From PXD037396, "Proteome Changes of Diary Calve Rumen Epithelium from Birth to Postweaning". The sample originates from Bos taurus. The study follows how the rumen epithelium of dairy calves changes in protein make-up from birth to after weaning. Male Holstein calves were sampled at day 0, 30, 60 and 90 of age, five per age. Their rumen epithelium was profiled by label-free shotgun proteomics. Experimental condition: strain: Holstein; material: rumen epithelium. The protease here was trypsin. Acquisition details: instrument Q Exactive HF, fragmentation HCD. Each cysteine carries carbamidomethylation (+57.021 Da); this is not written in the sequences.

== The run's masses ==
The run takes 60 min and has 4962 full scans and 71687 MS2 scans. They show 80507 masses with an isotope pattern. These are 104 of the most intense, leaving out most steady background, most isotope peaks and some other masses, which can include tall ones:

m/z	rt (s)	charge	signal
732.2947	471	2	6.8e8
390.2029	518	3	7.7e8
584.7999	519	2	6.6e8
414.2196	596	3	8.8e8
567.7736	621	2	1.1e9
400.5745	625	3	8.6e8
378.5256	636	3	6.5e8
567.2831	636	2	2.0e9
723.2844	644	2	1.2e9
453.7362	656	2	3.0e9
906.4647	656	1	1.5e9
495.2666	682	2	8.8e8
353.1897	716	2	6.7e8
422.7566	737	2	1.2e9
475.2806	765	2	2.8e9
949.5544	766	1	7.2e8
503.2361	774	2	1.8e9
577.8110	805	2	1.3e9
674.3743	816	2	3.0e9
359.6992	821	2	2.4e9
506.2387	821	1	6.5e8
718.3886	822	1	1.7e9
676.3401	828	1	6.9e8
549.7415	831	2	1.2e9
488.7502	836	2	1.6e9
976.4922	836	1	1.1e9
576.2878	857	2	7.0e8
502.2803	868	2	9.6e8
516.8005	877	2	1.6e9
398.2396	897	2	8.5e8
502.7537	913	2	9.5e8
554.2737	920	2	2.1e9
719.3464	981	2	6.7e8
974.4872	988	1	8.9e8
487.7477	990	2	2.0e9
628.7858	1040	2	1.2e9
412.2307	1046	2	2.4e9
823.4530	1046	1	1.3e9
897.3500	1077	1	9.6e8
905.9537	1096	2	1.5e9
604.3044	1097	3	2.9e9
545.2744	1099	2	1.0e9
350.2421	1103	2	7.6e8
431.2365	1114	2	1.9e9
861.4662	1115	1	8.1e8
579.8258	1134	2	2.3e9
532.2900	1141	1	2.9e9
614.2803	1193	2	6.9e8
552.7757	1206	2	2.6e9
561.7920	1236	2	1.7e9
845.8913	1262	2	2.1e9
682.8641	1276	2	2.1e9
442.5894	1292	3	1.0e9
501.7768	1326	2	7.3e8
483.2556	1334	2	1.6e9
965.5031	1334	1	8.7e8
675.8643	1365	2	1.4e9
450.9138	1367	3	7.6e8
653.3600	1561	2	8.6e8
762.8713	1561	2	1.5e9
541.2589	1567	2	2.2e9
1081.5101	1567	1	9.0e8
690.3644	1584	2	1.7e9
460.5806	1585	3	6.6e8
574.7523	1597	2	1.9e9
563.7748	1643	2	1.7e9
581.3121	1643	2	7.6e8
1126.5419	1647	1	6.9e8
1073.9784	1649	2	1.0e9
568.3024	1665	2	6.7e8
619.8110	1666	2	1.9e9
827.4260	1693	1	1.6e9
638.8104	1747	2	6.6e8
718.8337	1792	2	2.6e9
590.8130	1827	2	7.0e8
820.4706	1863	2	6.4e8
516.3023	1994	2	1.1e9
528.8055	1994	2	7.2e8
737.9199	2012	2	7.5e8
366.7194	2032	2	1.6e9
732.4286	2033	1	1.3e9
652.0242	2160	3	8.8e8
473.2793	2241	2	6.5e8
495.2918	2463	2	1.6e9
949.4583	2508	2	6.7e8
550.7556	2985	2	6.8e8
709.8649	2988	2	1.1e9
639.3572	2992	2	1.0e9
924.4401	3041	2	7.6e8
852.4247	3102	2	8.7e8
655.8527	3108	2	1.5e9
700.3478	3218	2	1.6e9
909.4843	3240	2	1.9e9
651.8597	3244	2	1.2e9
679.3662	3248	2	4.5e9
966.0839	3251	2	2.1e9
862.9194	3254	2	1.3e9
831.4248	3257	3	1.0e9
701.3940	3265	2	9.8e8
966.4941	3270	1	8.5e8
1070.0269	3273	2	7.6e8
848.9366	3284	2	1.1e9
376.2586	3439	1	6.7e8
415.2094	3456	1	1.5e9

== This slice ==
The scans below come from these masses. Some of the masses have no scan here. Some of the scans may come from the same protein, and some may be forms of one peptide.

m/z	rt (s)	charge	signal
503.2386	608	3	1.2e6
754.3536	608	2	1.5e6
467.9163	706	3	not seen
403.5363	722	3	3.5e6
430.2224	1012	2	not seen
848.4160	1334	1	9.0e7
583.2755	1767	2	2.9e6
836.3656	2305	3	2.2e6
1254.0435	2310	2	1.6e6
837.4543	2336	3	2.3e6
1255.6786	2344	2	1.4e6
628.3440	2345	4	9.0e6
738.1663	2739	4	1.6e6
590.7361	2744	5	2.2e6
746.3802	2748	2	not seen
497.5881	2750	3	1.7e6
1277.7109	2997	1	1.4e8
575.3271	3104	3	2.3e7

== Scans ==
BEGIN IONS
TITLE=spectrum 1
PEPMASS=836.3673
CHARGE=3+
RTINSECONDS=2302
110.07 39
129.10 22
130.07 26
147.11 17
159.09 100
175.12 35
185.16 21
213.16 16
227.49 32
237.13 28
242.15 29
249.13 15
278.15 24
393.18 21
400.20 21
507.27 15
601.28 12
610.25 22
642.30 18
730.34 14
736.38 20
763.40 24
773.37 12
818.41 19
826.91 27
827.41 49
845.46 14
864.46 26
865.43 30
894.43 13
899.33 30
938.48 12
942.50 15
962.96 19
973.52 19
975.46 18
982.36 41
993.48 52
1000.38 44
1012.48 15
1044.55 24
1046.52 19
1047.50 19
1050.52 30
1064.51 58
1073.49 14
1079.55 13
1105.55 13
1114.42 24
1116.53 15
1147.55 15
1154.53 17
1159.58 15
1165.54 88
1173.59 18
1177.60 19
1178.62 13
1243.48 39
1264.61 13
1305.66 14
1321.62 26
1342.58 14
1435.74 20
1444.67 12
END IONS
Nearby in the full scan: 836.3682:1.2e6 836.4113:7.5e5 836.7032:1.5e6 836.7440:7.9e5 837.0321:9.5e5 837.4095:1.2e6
Top hit: HTQENCETWGVN(+0.98)GETGTLVDMK (confidence 98%)
Source protein: T-complex protein 1 subunit gamma (CCT3, Q3T0K2)
Fragment assignments: 110.07 is H immonium | 129.10 is y1-18 | 147.11 is y1 | 159.09 is W immonium | 185.16 is int(LV-28) | 213.16 is int(LV) | 278.15 is y2 | 393.18 is y3 | 610.25 is b5 | 763.40 is y7 | 864.46 is y8 | 899.33 is b7 | 982.36 is b8-18 | 993.48 is y9 | 1000.38 is b8 | 1050.52 is y10 | 1165.54 is y11 | 1243.48 is b10 | 1264.61 is y12 | 1321.62 is y13

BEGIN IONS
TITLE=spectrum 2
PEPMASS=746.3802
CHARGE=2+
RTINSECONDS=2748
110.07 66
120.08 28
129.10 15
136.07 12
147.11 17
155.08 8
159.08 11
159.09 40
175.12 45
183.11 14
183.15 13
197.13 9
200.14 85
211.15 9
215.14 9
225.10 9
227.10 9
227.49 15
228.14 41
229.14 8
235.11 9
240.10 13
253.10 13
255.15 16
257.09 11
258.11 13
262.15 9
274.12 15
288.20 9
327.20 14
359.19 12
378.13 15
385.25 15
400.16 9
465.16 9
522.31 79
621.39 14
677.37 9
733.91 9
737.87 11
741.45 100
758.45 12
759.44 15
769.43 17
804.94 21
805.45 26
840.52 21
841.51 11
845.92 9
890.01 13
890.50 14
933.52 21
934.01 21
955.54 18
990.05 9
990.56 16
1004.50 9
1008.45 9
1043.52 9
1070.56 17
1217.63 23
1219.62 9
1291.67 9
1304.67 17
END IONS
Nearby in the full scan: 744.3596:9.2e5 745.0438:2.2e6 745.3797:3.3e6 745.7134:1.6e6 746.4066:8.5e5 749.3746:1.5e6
Top hit: WSFDDVPMKPLR via the M+1 peak (confidence 99%)
Source protein: BRCA2 and CDKN1A-interacting protein (BCCIP, Q2NL37)
Fragment assignments: 120.08 is F immonium | 159.09 is W immonium | 175.12 is y1 | 274.12 is b2 | 288.20 is y2 | 385.25 is y3 | 465.16 is int(SFDD) | 741.45 is y6 | 840.52 is y7 | 955.54 is y8 | 1070.56 is y9 | 1217.63 is y10 | 1304.67 is y11

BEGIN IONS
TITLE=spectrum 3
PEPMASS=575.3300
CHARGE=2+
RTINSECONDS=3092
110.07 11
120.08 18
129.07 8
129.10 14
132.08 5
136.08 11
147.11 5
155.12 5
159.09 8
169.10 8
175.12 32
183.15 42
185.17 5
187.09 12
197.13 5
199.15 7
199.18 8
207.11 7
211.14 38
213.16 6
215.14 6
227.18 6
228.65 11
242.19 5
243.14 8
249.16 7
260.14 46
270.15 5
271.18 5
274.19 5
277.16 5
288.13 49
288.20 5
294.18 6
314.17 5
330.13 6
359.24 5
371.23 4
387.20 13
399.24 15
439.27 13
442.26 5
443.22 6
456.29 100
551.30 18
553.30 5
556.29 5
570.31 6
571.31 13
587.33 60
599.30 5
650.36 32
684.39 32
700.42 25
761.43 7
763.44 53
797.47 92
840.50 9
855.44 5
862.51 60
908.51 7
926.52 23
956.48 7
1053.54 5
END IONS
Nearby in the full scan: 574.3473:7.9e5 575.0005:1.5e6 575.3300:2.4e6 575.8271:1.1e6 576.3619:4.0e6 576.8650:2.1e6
Top hit: TWVLVFTQR (confidence 90%)
Source protein: Annexin A9 (ANXA9, Q3ZC08)
Fragment assignments: 120.08 is F immonium | 159.09 is W immonium | 175.12 is y1 | 260.14 is a2 | 288.13 is b2 | 387.20 is b3 | 399.24 is int(WVL) | 551.30 is y4 | 650.36 is y5 | 763.44 is y6 | 862.51 is y7
Probable second peptide in the scan: LKEAELLEPLMPAIR/3 at m/z 575.00, with 242.19 is b2 | 288.20 is y2 | 359.24 is y3 | 371.23 is b3 | 456.29 is y4 | 571.31 is b5 | 587.33 is y5 | 684.39 is b6 | 700.42 is y6 | 797.47 is y7 | 926.52 is b8

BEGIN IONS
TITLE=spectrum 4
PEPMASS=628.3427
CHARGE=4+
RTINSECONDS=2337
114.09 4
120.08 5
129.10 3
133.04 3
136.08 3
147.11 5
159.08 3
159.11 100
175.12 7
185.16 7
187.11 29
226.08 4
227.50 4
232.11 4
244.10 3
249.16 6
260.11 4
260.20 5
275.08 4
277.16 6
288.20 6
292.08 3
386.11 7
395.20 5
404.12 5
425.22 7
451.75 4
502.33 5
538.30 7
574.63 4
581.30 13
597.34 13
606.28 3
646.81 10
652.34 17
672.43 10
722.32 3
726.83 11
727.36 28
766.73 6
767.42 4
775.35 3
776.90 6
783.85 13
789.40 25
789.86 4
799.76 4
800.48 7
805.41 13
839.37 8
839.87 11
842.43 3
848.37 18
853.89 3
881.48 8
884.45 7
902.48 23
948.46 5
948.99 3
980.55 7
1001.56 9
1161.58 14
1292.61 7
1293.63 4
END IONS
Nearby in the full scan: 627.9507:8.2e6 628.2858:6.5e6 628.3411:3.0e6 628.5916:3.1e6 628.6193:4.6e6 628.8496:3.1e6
Top hit: IVSRPEELREEDVGTGAGLLEIK (confidence 99%)
Source protein: T-complex protein 1 subunit gamma (CCT3, Q3T0K2)
Fragment assignments: 129.10 is y1-18 | 147.11 is y1 | 185.16 is a2 | 260.20 is y2 | 502.33 is y4 | 672.43 is y6 | 727.36 is b12^2 | 766.73 is y21^3 | 776.90 is b13^2 | 799.76 is y22^3 | 800.48 is y8 | 805.41 is b14^2 | 884.45 is b16^2 | 948.46 is b18^2
Probable second peptide in the scan: SVENCMCVLHNLSYR/3 at m/z 627.95, with 175.12 is y1 | 187.11 is b2 | 425.22 is y3 | 538.30 is y4 | 652.34 is y5 | 789.40 is y6 | 902.48 is y7 | 1001.56 is y8 | 1161.58 is y9

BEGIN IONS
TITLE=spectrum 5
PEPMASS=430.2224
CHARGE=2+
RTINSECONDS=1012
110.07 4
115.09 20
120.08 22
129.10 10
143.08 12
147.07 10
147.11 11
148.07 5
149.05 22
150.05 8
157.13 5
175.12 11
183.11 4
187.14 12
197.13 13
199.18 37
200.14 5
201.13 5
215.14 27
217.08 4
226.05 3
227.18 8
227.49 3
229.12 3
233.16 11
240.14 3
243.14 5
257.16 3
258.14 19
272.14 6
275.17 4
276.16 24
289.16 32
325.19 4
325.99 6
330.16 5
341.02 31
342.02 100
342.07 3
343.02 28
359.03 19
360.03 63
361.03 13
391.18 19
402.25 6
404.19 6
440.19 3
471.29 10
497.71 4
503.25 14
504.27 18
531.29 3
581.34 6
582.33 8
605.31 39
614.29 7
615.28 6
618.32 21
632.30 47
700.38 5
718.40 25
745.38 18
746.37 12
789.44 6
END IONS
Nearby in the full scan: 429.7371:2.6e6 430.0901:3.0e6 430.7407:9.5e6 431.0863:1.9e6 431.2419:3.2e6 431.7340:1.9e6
Top hit: VTGDNQPK via the M+1 peak (confidence 25%); alternatively AREQEAR (confidence 25%)
Different peptides fit this precursor.
Source protein: Signal recognition particle subunit SRP72 (SRP72, E1BB38), if the peptide is right
Fragment assignments under the best match: 129.10 is y1-18 | 147.11 is y1 | 183.11 is b2-18 | 201.13 is b2 | 240.14 is b3-18 | 258.14 is b3 | 615.28 is b6

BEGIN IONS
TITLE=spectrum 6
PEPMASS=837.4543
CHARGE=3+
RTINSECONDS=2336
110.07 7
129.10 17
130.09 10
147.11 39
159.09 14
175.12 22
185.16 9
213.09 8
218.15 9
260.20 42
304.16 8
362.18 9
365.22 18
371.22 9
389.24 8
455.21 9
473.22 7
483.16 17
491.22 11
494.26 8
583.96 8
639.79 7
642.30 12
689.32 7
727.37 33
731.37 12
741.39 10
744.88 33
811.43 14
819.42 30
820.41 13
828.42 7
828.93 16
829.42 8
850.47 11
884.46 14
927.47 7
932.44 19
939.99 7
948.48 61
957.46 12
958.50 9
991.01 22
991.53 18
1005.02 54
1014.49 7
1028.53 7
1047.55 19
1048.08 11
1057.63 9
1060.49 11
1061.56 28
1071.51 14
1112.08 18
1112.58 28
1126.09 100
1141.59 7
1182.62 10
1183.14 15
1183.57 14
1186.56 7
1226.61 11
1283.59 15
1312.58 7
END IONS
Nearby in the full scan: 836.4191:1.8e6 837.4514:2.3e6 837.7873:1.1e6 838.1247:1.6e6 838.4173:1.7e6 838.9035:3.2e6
The same neutral mass as scan 4, at another charge and at about the same time. The peaks in common include that scan's b12^2, b16^2, b18^2, y1 and y2.
Top hit: IVSRPEELREEDVGTGAGLLEIK (confidence 90%)
Source protein: T-complex protein 1 subunit gamma (CCT3, Q3T0K2)
Fragment assignments: 129.10 is y1-18 | 130.09 is y1-17 | 147.11 is y1 | 185.16 is a2 | 260.20 is y2 | 371.22 is y3-18 | 389.24 is y3 | 727.37 is b12^2 | 811.43 is b7 | 850.47 is y16^2 | 884.46 is b16^2 | 948.48 is b18^2 | 1005.02 is b19^2 | 1057.63 is y11 | 1061.56 is b20^2 | 1126.09 is b21^2 | 1182.62 is b22^2

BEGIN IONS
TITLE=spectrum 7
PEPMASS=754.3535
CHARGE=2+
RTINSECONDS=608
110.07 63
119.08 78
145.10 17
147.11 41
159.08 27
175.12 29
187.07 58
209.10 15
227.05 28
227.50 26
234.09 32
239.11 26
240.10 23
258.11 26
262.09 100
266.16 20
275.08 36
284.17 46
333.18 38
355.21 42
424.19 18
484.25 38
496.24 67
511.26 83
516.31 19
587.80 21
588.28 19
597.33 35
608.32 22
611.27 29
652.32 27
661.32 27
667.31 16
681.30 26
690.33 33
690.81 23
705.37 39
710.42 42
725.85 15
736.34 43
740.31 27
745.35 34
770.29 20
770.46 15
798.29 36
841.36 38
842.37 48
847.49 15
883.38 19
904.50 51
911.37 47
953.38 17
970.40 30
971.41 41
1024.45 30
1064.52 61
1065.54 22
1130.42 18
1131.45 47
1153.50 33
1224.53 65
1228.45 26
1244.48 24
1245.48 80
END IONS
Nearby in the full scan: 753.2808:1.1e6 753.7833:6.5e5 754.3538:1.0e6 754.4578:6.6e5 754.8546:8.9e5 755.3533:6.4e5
Top hit: GEEQCGHLIEAHK (confidence 99%)
Source protein: Cytochrome c oxidase copper chaperone COX17 (COX17, A0ABI0P376)
Fragment assignments: 110.07 is H immonium | 147.11 is y1 | 159.08 is a2 | 187.07 is b2 | 266.16 is y2-18 | 284.17 is y2 | 355.21 is y3 | 484.25 is y4 | 587.80 is y10-18^2 | 588.28 is y10-17^2 | 597.33 is y5 | 652.32 is y11-18^2 | 661.32 is y11^2 | 681.30 is b12^2 | 710.42 is y6 | 725.85 is y12^2 | 745.35 is prec-18^2 | 770.29 is a7 | 798.29 is b7 | 847.49 is y7 | 904.50 is y8 | 911.37 is b8 | 1024.45 is b9 | 1064.52 is y9 | 1153.50 is b10 | 1224.53 is b11
Probable second peptide in the scan: TCNCETEDYGEK/2 at m/z 753.28, with 262.09 is b2 | 333.18 is y3 | 496.24 is y4 | 611.27 is y5 | 841.36 is y7 | 970.40 is y8 | 1244.48 is y10

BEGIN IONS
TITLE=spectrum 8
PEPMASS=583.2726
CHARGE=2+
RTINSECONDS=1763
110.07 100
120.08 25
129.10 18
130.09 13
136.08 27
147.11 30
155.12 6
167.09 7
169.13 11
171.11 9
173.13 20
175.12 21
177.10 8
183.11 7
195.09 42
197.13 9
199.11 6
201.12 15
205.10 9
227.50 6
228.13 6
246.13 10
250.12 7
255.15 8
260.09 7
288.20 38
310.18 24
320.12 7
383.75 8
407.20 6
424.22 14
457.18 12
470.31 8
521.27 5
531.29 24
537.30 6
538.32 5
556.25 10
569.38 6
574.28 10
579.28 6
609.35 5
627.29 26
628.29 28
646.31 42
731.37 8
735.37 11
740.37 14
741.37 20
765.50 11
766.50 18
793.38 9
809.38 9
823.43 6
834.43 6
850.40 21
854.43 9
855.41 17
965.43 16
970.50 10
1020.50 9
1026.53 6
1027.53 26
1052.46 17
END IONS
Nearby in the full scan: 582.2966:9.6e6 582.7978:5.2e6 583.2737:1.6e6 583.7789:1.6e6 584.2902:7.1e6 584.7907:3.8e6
Top hit: not identified
Part of the spectrum fits: HGFDVALNYK/2 at m/z 582.30, with 147.11 is y1 | 195.09 is b2 | 310.18 is y2 | 424.22 is y3 | 457.18 is b4 | 537.30 is y4 | 556.25 is b5 | 627.29 is b6 | 740.37 is b7 | 1026.53 is y9

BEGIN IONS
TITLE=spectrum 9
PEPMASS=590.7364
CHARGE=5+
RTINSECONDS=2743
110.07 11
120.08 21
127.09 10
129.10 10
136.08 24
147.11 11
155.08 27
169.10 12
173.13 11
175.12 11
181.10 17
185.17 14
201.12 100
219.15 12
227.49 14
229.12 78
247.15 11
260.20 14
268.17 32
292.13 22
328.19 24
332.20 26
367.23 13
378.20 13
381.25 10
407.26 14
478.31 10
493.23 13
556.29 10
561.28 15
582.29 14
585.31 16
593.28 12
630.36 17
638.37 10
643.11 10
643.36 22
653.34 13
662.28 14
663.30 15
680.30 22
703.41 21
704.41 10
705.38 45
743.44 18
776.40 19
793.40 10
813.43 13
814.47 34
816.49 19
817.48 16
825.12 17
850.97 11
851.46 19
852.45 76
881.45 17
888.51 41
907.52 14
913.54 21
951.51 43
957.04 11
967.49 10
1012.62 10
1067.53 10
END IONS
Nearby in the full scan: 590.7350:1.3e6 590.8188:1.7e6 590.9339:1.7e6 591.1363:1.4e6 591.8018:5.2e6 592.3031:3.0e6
Top hit: GPILPPESFVVLHRPTQHQILTNLSR (confidence 90%)
Source protein: Procollagen C-endopeptidase enhancer (PCOLCE, Q2HJB6)
Fragment assignments: 110.07 is H immonium | 120.08 is F immonium | 127.09 is a2 | 155.08 is b2 | 175.12 is y1 | 268.17 is b3 | 381.25 is b4 | 478.31 is b5 | 638.37 is y16^3 | 703.41 is y6 | 704.41 is b7 | 816.49 is y7 | 850.97 is y14^2 | 851.46 is y14^2 isotope | 907.52 is y15^2 | 957.04 is y16^2
Probable second peptide in the scan: DIVFLVDGSSK/2 at m/z 590.32, with 147.11 is y1 | 229.12 is b2 | 328.19 is b3 | 378.20 is y4 | 493.23 is y5 | 705.38 is y7 | 852.45 is y8 | 951.51 is y9

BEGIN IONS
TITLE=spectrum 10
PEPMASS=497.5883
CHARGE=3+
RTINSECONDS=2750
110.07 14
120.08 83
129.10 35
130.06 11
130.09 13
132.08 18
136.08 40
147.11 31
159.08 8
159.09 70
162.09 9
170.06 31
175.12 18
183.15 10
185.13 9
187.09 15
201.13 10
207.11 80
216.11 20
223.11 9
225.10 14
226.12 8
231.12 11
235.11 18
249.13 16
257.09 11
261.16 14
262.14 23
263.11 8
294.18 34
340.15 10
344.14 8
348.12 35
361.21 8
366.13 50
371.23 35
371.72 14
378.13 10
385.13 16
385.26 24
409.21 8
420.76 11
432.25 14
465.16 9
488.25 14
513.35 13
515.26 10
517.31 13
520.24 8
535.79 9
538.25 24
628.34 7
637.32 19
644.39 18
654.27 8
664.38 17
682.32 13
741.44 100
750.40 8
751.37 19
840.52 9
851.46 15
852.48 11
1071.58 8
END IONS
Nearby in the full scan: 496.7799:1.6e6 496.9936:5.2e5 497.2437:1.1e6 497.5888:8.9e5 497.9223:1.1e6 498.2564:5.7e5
Top hit: WSFDDVPMKPLR (confidence 99%)
Source protein: BRCA2 and CDKN1A-interacting protein (BCCIP, Q2NL37)
Fragment assignments: 120.08 is F immonium | 159.09 is W immonium | 175.12 is y1 | 371.23 is y6^2 | 378.13 is int(FDD) | 385.26 is y3 | 420.76 is y7^2 | 465.16 is int(SFDD) | 513.35 is y4 | 535.79 is y9^2 | 644.39 is y5 | 741.44 is y6 | 840.52 is y7

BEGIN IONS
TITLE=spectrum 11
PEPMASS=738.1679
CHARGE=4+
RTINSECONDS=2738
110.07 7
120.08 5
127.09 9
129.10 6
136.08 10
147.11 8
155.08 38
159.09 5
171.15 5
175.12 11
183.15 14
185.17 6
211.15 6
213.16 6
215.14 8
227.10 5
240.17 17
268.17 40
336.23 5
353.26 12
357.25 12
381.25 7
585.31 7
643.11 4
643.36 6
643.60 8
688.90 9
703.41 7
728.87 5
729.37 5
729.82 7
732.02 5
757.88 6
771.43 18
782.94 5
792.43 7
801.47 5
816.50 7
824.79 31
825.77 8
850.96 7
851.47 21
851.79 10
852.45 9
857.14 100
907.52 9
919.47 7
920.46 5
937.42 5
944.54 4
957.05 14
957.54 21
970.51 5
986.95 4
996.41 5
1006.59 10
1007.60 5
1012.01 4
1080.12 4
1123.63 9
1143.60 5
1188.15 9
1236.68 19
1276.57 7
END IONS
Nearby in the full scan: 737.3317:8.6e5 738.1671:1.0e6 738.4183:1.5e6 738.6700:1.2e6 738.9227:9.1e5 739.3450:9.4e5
Same neutral mass as scan 9, in a different charge state and at about the same time. Recurring here: that scan's b3, b4, y1, y6, y7, y14^2, y15^2 and y16^2.
Top hit: GPILPPESFVVLHRPTQHQILTNLSR (confidence 99%)
Source protein: Procollagen C-endopeptidase enhancer (PCOLCE, Q2HJB6)
Fragment assignments: 110.07 is H immonium | 120.08 is F immonium | 127.09 is a2 | 155.08 is b2 | 175.12 is y1 | 183.15 is int(PI-28) | 185.17 is int(VL-28) | 211.15 is int(PI) | 213.16 is int(VL) | 215.14 is int(LT) | 227.10 is int(PE) | 240.17 is a3 | 268.17 is b3 | 353.26 is a4 | 381.25 is b4 | 703.41 is y6 | 792.43 is y20^3 | 816.50 is y7 | 824.79 is y21^3 | 850.96 is y14^2 | 857.14 is y22^3 | 907.52 is y15^2 | 944.54 is y8 | 957.05 is y16^2 | 1006.59 is y17^2 | 1080.12 is y18^2 | 1123.63 is y19^2 | 1188.15 is y20^2 | 1236.68 is y21^2

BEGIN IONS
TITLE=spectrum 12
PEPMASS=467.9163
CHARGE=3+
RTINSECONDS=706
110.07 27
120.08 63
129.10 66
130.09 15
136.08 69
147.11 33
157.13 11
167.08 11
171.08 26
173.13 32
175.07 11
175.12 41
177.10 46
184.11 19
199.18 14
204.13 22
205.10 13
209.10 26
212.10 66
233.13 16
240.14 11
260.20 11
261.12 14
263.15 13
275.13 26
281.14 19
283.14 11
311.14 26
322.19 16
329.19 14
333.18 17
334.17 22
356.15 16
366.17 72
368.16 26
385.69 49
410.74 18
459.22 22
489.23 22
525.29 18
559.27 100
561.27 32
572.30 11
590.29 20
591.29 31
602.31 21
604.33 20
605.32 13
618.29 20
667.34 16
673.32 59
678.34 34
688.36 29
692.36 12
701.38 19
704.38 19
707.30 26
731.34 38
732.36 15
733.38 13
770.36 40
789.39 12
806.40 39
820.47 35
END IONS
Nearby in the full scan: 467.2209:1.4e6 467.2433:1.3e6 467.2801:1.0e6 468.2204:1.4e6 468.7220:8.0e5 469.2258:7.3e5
Top hit: no confident match

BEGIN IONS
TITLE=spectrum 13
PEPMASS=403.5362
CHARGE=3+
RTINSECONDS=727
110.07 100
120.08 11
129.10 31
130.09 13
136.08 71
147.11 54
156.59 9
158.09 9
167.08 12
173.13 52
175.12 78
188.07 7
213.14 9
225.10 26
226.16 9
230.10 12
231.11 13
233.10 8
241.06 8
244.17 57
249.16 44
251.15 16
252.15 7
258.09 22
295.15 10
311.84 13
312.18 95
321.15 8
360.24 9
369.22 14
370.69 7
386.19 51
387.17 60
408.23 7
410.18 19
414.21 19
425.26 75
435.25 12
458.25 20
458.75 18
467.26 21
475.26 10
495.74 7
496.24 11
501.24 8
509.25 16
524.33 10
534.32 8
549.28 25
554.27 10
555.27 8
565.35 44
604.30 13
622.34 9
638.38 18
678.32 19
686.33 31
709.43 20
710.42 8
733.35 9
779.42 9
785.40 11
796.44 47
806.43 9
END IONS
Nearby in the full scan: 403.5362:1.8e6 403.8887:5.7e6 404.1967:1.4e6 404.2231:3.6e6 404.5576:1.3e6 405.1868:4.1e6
Top hit: TVQFEEN(+0.98)GRK (confidence 80%)
Source protein: T-complex protein 1 subunit gamma (CCT3, Q3T0K2), if the peptide is right
Fragment assignments: 120.08 is F immonium | 129.10 is y1-18 | 130.09 is y1-17 | 147.11 is y1 | 173.13 is a2 | 360.24 is y3 | 475.26 is y4 | 495.74 is y8-18^2 | 496.24 is y8-17^2 | 554.27 is y9^2 | 604.30 is y5 | 733.35 is y6

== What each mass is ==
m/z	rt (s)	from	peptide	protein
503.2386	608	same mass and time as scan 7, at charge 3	GEEQCGHLIEAHK	COX17
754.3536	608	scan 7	GEEQCGHLIEAHK	COX17
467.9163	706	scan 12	not assigned	-
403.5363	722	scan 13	TVQFEEN(+0.98)GRK (uncertain)	CCT3, if the peptide is right
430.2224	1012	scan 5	VTGDNQPK via the M+1 peak (only a guess)	SRP72, if the peptide is right
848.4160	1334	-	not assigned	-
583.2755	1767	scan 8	not assigned	-
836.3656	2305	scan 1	HTQENCETWGVN(+0.98)GETGTLVDMK	CCT3
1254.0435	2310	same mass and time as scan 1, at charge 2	HTQENCETWGVN(+0.98)GETGTLVDMK	CCT3
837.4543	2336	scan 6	IVSRPEELREEDVGTGAGLLEIK	CCT3
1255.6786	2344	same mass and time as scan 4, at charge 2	IVSRPEELREEDVGTGAGLLEIK	CCT3
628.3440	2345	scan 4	IVSRPEELREEDVGTGAGLLEIK	CCT3
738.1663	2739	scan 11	GPILPPESFVVLHRPTQHQILTNLSR	PCOLCE
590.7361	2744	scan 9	GPILPPESFVVLHRPTQHQILTNLSR	PCOLCE
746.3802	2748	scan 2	WSFDDVPMKPLR via the M+1 peak	BCCIP
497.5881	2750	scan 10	WSFDDVPMKPLR	BCCIP
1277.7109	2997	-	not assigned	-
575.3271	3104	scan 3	TWVLVFTQR	ANXA9

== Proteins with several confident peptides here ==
- Scans 1, 4 and 6: 2 peptides of T-complex protein 1 subunit gamma (CCT3, Q3T0K2). These scans cover residues 331-353 and 470-491 of its 545 residues. Scan 13 may belong here too.